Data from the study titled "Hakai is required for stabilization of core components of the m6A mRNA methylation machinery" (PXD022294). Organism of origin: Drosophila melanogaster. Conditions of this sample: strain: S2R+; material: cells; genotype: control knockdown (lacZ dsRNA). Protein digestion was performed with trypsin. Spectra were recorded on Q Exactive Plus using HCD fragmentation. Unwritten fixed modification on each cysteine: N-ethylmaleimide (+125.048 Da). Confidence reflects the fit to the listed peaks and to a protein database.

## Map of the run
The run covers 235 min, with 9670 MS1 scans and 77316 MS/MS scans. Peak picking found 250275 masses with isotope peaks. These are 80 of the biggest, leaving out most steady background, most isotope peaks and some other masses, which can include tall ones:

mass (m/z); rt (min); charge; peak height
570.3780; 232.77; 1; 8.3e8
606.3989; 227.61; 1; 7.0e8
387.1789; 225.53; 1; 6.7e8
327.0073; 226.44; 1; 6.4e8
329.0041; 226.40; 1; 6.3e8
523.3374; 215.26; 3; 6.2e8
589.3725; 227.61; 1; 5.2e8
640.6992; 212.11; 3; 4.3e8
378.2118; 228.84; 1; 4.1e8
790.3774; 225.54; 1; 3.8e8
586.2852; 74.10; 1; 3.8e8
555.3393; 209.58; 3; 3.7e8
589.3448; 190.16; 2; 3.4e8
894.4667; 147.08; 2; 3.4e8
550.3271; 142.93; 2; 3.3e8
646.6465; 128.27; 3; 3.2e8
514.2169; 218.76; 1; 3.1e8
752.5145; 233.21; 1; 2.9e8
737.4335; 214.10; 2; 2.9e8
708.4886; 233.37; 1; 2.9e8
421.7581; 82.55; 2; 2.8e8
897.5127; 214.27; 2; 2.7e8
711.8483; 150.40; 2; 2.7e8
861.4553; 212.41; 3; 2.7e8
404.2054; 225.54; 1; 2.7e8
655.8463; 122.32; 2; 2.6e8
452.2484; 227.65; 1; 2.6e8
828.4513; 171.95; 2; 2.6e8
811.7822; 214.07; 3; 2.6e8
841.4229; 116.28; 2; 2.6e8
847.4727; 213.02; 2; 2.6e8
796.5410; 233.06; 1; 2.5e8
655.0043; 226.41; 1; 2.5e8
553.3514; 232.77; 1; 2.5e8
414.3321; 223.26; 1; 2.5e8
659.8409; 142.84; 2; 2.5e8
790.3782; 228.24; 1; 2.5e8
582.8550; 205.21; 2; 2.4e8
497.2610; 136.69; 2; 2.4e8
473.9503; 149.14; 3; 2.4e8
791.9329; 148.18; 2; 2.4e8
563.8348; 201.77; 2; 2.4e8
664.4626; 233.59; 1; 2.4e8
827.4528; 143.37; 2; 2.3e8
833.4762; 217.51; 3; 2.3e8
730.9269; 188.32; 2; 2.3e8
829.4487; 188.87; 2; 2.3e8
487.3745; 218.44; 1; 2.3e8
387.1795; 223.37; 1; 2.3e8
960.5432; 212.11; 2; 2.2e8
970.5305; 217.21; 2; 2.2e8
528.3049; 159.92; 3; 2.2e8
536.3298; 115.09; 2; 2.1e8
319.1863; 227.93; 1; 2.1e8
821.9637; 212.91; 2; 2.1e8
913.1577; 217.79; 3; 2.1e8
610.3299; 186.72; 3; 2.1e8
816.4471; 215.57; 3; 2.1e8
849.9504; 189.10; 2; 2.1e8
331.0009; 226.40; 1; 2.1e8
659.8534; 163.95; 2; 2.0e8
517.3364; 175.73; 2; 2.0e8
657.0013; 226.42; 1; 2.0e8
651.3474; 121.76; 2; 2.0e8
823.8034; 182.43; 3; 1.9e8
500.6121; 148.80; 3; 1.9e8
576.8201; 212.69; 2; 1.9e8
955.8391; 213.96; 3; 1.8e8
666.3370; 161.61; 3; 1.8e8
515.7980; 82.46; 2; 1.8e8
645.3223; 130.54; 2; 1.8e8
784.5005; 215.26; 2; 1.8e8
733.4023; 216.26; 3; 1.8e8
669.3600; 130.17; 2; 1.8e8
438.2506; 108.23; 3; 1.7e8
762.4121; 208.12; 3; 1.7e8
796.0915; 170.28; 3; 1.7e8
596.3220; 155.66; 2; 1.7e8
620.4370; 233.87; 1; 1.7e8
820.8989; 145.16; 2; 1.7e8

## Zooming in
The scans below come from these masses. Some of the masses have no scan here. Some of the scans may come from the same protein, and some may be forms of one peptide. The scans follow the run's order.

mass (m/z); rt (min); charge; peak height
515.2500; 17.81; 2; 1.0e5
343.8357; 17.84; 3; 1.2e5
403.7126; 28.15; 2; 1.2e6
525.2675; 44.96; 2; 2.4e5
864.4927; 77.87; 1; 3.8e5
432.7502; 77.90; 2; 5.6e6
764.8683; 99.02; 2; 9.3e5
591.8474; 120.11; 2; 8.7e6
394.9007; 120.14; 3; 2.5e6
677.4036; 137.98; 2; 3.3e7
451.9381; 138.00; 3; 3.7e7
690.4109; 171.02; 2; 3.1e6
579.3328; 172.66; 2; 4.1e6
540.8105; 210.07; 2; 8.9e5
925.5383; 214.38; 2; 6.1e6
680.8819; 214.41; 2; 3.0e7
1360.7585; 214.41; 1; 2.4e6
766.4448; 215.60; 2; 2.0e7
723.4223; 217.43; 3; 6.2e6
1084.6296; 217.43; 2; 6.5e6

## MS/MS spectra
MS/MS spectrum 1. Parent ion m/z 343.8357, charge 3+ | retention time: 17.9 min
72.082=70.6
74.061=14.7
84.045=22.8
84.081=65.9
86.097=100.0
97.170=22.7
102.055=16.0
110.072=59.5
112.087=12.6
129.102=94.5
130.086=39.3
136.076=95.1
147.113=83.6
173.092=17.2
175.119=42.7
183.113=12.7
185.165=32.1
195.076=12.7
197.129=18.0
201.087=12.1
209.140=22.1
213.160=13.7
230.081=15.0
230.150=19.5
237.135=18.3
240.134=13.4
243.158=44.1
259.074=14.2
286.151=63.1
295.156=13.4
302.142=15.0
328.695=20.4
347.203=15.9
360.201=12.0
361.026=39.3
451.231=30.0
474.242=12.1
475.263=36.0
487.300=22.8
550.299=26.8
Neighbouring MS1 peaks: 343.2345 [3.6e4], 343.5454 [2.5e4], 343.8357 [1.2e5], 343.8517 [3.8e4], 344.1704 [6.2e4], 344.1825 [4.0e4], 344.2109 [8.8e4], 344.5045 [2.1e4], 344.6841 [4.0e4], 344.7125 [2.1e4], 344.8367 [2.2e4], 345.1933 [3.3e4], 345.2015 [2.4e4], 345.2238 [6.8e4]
Hits:
1. YM[Oxidation]TDEKVK - probable
From: Kazachoc, isoform D (kcc, Q8MLQ5)
Identified fragments:
y1 147.11
y1^2+ 74.06
y6^2+ 360.20
y1-H2O 129.10
y1-NH3 130.09
y4-H2O^2+ 243.16
immonium V 72.08
immonium E-H2O 84.05
immonium K-NH3 84.08
immonium E 102.06
immonium Y 136.08

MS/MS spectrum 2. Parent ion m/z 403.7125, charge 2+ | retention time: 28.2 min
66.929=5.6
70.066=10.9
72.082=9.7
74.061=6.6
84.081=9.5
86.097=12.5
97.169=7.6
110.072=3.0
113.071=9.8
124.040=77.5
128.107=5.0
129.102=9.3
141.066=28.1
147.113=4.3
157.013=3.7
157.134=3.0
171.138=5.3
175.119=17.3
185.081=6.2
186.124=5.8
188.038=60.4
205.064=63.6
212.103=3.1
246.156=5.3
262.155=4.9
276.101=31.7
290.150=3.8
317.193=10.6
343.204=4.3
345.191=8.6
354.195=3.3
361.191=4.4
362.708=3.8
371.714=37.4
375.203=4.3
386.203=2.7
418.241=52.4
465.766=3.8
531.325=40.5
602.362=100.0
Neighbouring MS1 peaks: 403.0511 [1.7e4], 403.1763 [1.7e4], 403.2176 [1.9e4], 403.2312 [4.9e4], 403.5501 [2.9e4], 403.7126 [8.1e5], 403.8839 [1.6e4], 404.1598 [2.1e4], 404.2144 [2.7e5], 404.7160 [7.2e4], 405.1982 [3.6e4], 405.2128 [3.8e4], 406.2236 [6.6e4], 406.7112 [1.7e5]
Hits:
1. GM[Oxidation]ALTAAR - confident
From: Kazachoc, isoform D (kcc, Q8MLQ5)
Identified fragments:
y1 175.12
y2 246.16
y3 317.19
y4 418.24
y5 531.33
y6 602.36
y7^2+ 375.20
b2 205.06
b3 276.10
y7-CH4SO^2+ 343.20
b2-CH4SO 141.07
b3-CH4SO 212.10
prec-CH4SO^2+ 371.71
immonium T 74.06
immonium L/I 86.10

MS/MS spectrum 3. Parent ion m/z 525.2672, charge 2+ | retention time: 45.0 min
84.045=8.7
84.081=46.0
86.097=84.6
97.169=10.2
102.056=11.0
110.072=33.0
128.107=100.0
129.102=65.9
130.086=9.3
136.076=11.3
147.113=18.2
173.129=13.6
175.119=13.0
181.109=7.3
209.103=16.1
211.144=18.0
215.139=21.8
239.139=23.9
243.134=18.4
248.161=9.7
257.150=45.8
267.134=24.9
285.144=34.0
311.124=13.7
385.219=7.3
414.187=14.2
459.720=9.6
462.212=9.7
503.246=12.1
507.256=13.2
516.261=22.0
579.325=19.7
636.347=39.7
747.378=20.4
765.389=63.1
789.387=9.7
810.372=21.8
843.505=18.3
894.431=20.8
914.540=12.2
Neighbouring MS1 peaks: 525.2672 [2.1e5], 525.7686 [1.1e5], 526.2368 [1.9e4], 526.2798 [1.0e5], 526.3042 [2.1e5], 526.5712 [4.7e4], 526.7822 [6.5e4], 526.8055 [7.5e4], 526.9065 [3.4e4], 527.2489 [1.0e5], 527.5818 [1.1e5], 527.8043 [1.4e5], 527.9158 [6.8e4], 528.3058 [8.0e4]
Hits:
1. [Acetyl]-LEEGPPHTK - probable
From: Kazachoc, isoform D (kcc, Q8MLQ5)
Identified fragments:
y1 147.11
y2 248.16
y3 385.22
y5 579.33
y6 636.35
y7 765.39
y8 894.43
b2 285.14
b3 414.19
y1-H2O 129.10
y1-NH3 130.09
y7-H2O 747.38
b2-H2O 267.13
a1 128.11
a2 257.15
prec-H2O^2+ 516.26
immonium E-H2O 84.05
immonium K-NH3 84.08
immonium L/I 86.10
immonium E 102.06
immonium H 110.07

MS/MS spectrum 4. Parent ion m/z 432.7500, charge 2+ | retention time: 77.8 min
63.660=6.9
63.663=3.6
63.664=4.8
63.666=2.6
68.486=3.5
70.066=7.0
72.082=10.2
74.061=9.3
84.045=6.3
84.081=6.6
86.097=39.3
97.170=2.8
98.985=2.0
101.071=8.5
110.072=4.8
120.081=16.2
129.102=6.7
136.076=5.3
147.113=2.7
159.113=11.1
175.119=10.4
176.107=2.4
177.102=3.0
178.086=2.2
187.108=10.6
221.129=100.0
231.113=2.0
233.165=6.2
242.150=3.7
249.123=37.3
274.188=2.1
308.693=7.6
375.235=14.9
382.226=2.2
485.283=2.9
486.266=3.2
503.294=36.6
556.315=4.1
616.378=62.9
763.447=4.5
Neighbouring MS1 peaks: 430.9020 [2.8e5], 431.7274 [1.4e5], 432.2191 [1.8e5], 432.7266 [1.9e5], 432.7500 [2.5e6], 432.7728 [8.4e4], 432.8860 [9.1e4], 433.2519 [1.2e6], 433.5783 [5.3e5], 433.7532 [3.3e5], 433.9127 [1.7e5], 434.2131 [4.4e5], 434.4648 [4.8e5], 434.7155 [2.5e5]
Hits:
1. TFIQTVR - confident
From: Kazachoc, isoform D (kcc, Q8MLQ5)
Identified fragments:
y1 175.12
y2 274.19
y3 375.24
y4 503.29
y5 616.38
y5^2+ 308.69
y6 763.45
y6^2+ 382.23
b2 249.12
y4-H2O 485.28
y4-NH3 486.27
b2-H2O 231.11
a1 74.06
a2 221.13
internal-IQ 242.15
immonium V 72.08
immonium Q-NH3 84.05
immonium L/I 86.10
immonium Q 101.07
immonium F 120.08

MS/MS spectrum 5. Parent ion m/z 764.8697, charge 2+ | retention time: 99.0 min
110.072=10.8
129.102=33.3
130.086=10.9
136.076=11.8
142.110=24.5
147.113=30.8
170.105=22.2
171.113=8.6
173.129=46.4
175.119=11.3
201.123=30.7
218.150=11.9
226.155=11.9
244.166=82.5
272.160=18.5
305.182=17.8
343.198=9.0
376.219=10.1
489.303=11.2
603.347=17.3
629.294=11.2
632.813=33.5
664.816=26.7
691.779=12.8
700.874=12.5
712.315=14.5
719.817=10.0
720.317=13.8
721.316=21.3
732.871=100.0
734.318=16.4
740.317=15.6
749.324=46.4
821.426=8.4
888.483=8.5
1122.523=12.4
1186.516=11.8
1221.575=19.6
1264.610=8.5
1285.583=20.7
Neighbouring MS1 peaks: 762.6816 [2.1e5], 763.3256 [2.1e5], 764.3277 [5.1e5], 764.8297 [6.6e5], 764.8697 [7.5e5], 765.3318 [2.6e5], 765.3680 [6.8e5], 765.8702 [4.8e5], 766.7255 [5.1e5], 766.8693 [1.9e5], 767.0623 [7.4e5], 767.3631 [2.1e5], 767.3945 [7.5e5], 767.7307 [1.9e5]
Hits:
1. TVAACHM[Oxidation]ALM[Oxidation]VPK - confident
From: Kazachoc, isoform D (kcc, Q8MLQ5)
Identified fragments:
y1 147.11
y2 244.17
y7 821.43
y10^2+ 629.29
y11^2+ 664.82
b2 201.12
b3 272.16
b4 343.20
b10 1186.52
b11 1285.58
y1-H2O 129.10
y1-NH3 130.09
y2-H2O 226.16
y11-CH4SO^2+ 632.81
b11-CH4SO 1221.58
a2 173.13
prec-CH4SO^2+ 732.87
immonium H 110.07

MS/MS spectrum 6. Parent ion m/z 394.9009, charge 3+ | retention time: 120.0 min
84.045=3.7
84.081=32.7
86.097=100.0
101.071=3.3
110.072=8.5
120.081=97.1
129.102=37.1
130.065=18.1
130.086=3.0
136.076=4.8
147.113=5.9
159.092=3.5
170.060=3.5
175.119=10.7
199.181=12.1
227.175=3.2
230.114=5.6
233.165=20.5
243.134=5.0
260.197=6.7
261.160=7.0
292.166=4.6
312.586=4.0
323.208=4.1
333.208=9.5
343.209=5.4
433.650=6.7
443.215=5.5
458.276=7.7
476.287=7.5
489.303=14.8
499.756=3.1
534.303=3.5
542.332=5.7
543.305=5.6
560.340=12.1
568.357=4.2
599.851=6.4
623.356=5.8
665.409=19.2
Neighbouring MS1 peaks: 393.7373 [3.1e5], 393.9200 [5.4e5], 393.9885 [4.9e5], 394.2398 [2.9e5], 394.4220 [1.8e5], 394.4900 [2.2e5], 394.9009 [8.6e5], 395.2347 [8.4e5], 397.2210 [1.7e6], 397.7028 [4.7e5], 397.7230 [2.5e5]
Hits:
1. KIFSFATQLK - confident
From: Kazachoc, isoform D (kcc, Q8MLQ5)
Identified fragments:
y1 147.11
y2 260.20
y4 489.30
y5 560.34
b4 476.29
b5 623.36
y1-H2O 129.10
y1-NH3 130.09
y5-H2O 542.33
b4-H2O 458.28
internal-TQ 230.11
internal-IF-CO 233.17
internal-IF 261.16
immonium Q-NH3 84.05
immonium K-NH3 84.08
immonium L/I 86.10
immonium Q 101.07
immonium F 120.08

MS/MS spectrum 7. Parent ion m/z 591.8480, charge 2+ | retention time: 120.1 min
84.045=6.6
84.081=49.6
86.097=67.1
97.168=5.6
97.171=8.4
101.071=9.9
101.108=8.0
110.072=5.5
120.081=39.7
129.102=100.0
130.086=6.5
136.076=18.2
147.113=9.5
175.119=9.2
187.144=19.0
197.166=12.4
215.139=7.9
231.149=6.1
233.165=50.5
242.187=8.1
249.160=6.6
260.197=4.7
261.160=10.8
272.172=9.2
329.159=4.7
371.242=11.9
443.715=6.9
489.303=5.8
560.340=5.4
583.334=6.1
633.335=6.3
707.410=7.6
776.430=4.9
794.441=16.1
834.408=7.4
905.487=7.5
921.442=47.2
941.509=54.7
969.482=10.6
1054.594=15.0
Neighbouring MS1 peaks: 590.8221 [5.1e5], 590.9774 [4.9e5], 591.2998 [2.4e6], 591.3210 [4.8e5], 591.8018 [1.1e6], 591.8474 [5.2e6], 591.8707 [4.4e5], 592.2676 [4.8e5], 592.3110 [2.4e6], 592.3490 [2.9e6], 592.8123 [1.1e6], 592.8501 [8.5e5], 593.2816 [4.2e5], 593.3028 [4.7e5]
The same neutral mass as scan 6, in a different charge state and at about the same time. Recurring here: that scan's y1, y2, y4 and y5.
Hits:
1. KIFSFATQLK - confident
From: Kazachoc, isoform D (kcc, Q8MLQ5)
Identified fragments:
y1 147.11
y2 260.20
y4 489.30
y5 560.34
y6 707.41
y7 794.44
y8 941.51
y9 1054.59
b2 242.19
y1-H2O 129.10
y1-NH3 130.09
y7-H2O 776.43
b3-H2O 371.24
b8-H2O 905.49
a1 101.11
prec-NH3^2+ 583.33
immonium Q-NH3 84.05
immonium K-NH3 84.08
immonium L/I 86.10
immonium Q 101.07
immonium F 120.08

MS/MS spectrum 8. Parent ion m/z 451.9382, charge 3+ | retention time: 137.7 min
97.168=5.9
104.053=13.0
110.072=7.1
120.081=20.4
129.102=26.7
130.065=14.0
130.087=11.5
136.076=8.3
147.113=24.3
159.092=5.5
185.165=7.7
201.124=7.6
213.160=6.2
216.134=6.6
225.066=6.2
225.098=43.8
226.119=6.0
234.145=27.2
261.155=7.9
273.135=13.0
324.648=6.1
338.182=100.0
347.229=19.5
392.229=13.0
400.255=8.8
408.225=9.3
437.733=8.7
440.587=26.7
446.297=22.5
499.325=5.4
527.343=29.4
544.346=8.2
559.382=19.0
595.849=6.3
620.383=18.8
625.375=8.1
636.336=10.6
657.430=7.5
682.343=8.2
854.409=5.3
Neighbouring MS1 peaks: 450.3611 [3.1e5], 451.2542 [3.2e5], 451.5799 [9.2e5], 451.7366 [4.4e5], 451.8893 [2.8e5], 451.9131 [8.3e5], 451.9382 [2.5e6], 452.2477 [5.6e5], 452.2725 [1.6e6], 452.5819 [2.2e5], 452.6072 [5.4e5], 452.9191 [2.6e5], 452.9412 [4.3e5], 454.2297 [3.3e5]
Hits:
1. NWRPQILVLSK - confident
From: Kazachoc, isoform D (kcc, Q8MLQ5)
Identified fragments:
y1 147.11
y2 234.15
y3 347.23
y4 446.30
y5 559.38
y9^2+ 527.34
y10^2+ 620.38
b5 682.34
y1-H2O 129.10
y1-NH3 130.09
y2-H2O 216.13
a2 273.14
immonium W 159.09
Likely interfering peptide: KASLVSMDIFNK/3 at m/z 451.58, with y2 261.16, b4 400.26, y3 408.23, b5 499.33, y5 636.34, y7 854.41

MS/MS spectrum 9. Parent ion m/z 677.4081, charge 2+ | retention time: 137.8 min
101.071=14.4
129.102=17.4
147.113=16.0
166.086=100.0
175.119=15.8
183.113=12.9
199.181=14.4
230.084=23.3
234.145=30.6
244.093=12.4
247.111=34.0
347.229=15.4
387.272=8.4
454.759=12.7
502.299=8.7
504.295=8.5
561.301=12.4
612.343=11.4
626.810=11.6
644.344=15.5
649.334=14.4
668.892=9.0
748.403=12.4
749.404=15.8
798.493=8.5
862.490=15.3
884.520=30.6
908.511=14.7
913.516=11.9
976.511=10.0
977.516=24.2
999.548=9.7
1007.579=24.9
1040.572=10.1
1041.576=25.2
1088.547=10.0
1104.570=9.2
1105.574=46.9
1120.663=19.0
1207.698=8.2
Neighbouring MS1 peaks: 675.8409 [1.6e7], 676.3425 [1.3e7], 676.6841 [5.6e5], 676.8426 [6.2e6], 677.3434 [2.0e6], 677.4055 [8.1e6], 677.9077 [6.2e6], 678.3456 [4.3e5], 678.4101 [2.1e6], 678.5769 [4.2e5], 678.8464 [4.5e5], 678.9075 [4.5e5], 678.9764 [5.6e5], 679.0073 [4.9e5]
Same neutral mass as scan 8, in a different charge state and at about the same time. The peaks in common include scan 8's y1, y2 and y3.
Hits:
1. NWRPQILVLSK - probable
From: Kazachoc, isoform D (kcc, Q8MLQ5)
Identified fragments:
y1 147.11
y2 234.15
y3 347.23
b7 908.51
b7^2+ 454.76
b8 1007.58
b8^2+ 504.30
b9 1120.66
b10 1207.70
y1-H2O 129.10
prec-NH3^2+ 668.89
immonium Q 101.07
Likely interfering peptide: VM[Oxidation]QDLVM[Oxidation]DVLR/2 at m/z 675.84, with y1 175.12, b2 247.11, y3 387.27, y4 502.30, y5 649.33, y6 748.40, y8 976.51, y9 1104.57

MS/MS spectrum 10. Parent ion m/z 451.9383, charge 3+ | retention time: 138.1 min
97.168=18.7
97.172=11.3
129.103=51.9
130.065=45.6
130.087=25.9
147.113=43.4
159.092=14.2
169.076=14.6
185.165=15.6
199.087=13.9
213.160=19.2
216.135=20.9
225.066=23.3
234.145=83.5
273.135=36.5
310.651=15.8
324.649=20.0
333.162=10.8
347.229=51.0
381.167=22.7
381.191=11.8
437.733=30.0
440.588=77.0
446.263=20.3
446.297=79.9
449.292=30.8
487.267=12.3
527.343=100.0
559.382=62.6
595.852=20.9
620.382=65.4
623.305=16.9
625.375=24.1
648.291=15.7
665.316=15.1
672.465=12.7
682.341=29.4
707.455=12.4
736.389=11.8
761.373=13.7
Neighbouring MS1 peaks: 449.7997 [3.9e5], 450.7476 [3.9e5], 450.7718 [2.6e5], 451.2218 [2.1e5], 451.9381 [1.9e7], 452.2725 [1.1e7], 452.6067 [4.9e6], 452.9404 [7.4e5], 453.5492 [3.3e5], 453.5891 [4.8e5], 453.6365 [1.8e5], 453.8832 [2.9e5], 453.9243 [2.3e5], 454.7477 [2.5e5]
Same precursor as scan 8 and at about the same time. The peaks in common include that scan's b5, y1, y2, y3, y4, y5, y9^2+ and y10^2+.
Hits:
1. NWRPQILVLSK - confident
From: Kazachoc, isoform D (kcc, Q8MLQ5)
Identified fragments:
y1 147.11
y2 234.15
y3 347.23
y4 446.30
y5 559.38
y6 672.47
y8^2+ 449.29
y9^2+ 527.34
y10^2+ 620.38
b5 682.34
y1-H2O 129.10
y1-NH3 130.09
y2-H2O 216.14
b5-NH3 665.32
b5-NH3^2+ 333.16
a2 273.14
prec-NH3^3+ 446.26
internal-LV-CO 185.17
internal-LV 213.16
immonium W 159.09

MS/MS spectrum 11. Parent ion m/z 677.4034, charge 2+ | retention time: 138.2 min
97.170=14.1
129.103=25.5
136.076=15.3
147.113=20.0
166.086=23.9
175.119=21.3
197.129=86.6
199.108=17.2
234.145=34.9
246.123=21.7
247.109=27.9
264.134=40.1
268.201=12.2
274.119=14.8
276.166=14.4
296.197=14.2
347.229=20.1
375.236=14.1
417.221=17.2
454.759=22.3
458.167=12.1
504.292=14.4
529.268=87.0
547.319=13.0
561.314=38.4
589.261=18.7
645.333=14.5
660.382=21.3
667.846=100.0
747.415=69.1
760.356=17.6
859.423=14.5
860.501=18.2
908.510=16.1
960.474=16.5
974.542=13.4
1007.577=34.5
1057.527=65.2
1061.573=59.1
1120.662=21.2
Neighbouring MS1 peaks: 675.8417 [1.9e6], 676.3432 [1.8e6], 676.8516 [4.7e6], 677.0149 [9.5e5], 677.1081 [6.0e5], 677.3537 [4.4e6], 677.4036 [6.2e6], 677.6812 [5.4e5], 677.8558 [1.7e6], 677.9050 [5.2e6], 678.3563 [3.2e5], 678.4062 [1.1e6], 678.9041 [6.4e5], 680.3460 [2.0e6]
The same neutral mass as scan 8, in a different charge state. Shared peaks include scan 8's y1, y2 and y3.
Hits:
1. NWRPQILVLSK - probable
From: Kazachoc, isoform D (kcc, Q8MLQ5)
Identified fragments:
y1 147.11
y2 234.15
y3 347.23
b7 908.51
b7^2+ 454.76
b8 1007.58
b8^2+ 504.29
b9 1120.66
y1-H2O 129.10
Likely interfering peptide: QYSNLSVWVTR/2 at m/z 676.85, with y1 175.12, y2 276.17, y3 375.24, y4 561.31, y5 660.38, y6 747.42, y7 860.50, y8 974.54, y9 1061.57

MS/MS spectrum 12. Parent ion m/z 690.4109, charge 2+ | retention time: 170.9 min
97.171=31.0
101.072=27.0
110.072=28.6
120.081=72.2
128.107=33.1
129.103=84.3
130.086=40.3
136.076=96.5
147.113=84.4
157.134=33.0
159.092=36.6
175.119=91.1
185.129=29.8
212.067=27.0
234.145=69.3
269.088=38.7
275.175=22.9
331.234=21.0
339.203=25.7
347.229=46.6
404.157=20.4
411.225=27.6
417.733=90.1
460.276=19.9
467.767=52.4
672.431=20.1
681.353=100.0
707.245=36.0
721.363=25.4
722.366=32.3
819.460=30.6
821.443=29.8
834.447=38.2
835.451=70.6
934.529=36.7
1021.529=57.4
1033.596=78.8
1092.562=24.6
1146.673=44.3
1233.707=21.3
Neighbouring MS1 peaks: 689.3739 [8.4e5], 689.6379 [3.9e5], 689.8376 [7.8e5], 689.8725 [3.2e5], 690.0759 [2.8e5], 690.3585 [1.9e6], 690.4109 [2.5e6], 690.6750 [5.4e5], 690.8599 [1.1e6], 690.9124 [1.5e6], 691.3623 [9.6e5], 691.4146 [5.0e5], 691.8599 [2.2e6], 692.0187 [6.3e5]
Hits:
1. [Delta:H(2)C(2)]-NWRPQILVLSK - possible
From: Kazachoc, isoform D (kcc, Q8MLQ5), if the peptide is right
Identified fragments:
y1 147.11
y2 234.15
y3 347.23
b6 821.44
b6^2+ 411.23
b7 934.53
b7^2+ 467.77
b8 1033.60
b9 1146.67
b10 1233.71
y1-H2O 129.10
y1-NH3 130.09
internal-PQI 339.20
immonium Q 101.07
immonium W 159.09

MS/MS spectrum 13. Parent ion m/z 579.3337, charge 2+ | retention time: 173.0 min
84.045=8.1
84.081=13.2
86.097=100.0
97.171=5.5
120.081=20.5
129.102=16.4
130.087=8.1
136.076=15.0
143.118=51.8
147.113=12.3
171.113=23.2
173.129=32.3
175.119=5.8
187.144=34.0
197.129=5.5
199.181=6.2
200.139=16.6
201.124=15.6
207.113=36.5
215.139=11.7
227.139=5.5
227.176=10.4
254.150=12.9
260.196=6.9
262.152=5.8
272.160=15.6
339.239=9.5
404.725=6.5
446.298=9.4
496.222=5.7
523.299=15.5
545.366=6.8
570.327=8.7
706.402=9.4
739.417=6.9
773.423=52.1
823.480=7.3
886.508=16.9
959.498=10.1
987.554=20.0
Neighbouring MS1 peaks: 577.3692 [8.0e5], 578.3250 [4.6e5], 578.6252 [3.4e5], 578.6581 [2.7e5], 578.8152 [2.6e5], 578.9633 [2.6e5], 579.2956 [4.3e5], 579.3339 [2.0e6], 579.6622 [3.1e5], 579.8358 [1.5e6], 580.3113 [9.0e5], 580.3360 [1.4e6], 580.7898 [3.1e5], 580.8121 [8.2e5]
Hits:
1. GLTICVSVIK - confident
From: Kazachoc, isoform D (kcc, Q8MLQ5)
Identified fragments:
y1 147.11
y2 260.20
y4 446.30
y5 545.37
y6 773.42
y7 886.51
y8 987.55
b2 171.11
b3 272.16
y1-H2O 129.10
y1-NH3 130.09
b3-H2O 254.15
a2 143.12
prec-H2O^2+ 570.33
internal-LT-CO 187.14
internal-LT-H2O 197.13
internal-LT 215.14
immonium K-NH3 84.08
immonium L/I 86.10

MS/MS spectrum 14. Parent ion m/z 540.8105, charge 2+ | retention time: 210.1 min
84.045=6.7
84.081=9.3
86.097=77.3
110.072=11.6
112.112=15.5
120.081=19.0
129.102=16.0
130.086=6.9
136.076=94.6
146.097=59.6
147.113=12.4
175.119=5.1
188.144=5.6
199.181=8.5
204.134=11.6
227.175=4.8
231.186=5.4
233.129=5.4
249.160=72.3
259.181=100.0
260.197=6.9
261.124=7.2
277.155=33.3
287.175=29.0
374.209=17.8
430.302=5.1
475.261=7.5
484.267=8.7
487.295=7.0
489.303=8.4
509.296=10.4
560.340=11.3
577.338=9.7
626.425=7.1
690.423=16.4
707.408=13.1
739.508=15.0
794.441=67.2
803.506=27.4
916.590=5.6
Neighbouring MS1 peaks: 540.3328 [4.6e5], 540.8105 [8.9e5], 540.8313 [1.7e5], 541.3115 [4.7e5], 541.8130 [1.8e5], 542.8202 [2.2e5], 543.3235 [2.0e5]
Against scan 6, this peptide measures about 102.07 Da lighter. Recurring here: that scan's y1, y2, y4 and y5. Shifted by that mass: that scan's b4 to 374.21 (b3 here).
Hits:
1. [Delta:H(2)C(2)]-IFSFATQLK - likely
From: Kazachoc, isoform D (kcc, Q8MLQ5), if the peptide is right
Identified fragments:
y1 147.11
y2 260.20
y4 489.30
y5 560.34
y6 707.41
y7 794.44
b2 287.18
b3 374.21
y1-H2O 129.10
y1-NH3 130.09
a1 112.11
a2 259.18
immonium Q-NH3 84.05
immonium K-NH3 84.08
immonium L/I 86.10
immonium F 120.08

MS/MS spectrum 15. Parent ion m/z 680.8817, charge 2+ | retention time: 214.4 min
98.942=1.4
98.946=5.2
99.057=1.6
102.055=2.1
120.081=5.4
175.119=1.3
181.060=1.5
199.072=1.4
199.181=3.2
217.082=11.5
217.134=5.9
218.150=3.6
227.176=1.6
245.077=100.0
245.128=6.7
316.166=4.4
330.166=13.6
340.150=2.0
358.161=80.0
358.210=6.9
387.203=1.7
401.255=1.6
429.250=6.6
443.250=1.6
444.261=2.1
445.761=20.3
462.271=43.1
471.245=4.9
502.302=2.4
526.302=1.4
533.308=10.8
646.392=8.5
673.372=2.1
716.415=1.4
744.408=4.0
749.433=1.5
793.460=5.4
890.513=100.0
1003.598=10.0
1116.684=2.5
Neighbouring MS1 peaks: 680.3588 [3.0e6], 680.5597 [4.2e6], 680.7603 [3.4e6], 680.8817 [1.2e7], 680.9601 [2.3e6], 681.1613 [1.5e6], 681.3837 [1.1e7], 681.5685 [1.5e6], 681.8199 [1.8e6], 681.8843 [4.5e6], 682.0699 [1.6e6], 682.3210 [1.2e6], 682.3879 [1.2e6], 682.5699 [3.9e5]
Hits:
1. DEIIPFLAPFAK - confident
From: Kazachoc, isoform D (kcc, Q8MLQ5)
Identified fragments:
y2 218.15
y4 462.27
y5 533.31
y6 646.39
y7 793.46
y8 890.51
y8^2+ 445.76
y9 1003.60
y9^2+ 502.30
y10 1116.68
b2 245.08
b3 358.16
b4 471.25
y4-H2O 444.26
b3-H2O 340.15
a2 217.08
a3 330.17
a4 443.25
internal-II-CO 199.18
internal-PF-CO 217.13
internal-II 227.18
internal-PF 245.13
internal-APF 316.17
internal-IPF 358.21
internal-APFA 387.20
internal-PFLA 429.25
internal-PFLAP 526.30
internal-PFLAPF 673.37
immonium E 102.06
immonium F 120.08

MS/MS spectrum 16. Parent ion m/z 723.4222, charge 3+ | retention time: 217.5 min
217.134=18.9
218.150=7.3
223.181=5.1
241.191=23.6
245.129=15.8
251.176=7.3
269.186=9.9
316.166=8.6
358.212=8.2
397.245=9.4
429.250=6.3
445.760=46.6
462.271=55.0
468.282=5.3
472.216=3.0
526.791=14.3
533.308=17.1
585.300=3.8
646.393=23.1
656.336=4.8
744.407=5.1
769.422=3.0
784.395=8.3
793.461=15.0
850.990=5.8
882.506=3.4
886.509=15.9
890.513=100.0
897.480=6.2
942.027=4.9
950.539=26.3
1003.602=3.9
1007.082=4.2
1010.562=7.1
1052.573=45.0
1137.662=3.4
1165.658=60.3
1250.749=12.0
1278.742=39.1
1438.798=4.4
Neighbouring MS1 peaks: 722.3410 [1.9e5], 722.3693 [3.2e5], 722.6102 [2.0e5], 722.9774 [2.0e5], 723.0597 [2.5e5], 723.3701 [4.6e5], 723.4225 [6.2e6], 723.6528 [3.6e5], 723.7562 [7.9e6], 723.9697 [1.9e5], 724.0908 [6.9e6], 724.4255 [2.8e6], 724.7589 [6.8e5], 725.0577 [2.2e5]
Against scan 15, the neutral mass is about 807.50 Da heavier. The peaks in common include that scan's y2, y4, y5, y6, y7, y8, y8^2+ and y9. Moved by the same mass: scan 15's b2 to 1052.57 (b9 here), b3 to 1165.66 (b10 here), b4 to 1278.74 (b11 here).
Hits:
1. [Acetyl]-LLQAIARDEIIPFLAPFAK - probable
From: Kazachoc, isoform D (kcc, Q8MLQ5)
Identified fragments:
y2 218.15
y4 462.27
y5 533.31
y6 646.39
y7 793.46
y8 890.51
y8^2+ 445.76
y9 1003.60
y15^2+ 850.99
y16^2+ 886.51
y17^2+ 950.54
y18^2+ 1007.08
b2 269.19
b3 397.25
b4 468.28
b9 1052.57
b9^2+ 526.79
b10 1165.66
b11 1278.74
y17-NH3^2+ 942.03
b2-H2O 251.18
a2 241.19
a10 1137.66
a11 1250.75
internal-PF-CO 217.13
internal-PF 245.13
internal-APF 316.17
internal-IPF 358.21
internal-PFLA 429.25
internal-ARDE 472.22

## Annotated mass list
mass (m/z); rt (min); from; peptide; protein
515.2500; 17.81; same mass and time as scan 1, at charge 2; YM[Oxidation]TDEKVK; kcc
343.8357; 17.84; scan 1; YM[Oxidation]TDEKVK; kcc
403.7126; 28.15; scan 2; GM[Oxidation]ALTAAR; kcc
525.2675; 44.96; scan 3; [Acetyl]-LEEGPPHTK; kcc
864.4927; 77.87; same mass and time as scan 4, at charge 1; TFIQTVR; kcc
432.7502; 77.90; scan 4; TFIQTVR; kcc
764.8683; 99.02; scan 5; TVAACHM[Oxidation]ALM[Oxidation]VPK; kcc
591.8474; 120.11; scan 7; KIFSFATQLK; kcc
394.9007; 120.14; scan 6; KIFSFATQLK; kcc
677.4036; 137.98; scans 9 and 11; NWRPQILVLSK; kcc
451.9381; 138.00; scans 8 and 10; NWRPQILVLSK; kcc
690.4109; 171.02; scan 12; [Delta:H(2)C(2)]-NWRPQILVLSK (only a guess); kcc, if the peptide is right
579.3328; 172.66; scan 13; GLTICVSVIK; kcc
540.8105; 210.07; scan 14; [Delta:H(2)C(2)]-IFSFATQLK (uncertain); kcc, if the peptide is right
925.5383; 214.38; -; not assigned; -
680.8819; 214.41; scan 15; DEIIPFLAPFAK; kcc
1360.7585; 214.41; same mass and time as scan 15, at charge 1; DEIIPFLAPFAK; kcc
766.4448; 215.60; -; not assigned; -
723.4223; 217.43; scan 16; [Acetyl]-LLQAIARDEIIPFLAPFAK; kcc
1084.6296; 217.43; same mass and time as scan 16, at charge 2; [Acetyl]-LLQAIARDEIIPFLAPFAK; kcc

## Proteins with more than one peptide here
- Scans 1, 2, 3, 4, 5, 6, 7, 8, 9, 10, 11, 13, 15 and 16: 10 peptides of Kazachoc, isoform D (kcc, Q8MLQ5). These scans cover residues 504-522, 642-649, 655-674, 685-694, 698-707, 727-734 and 784-803 of its 1074 residues. Scans 12 and 14 may belong here too.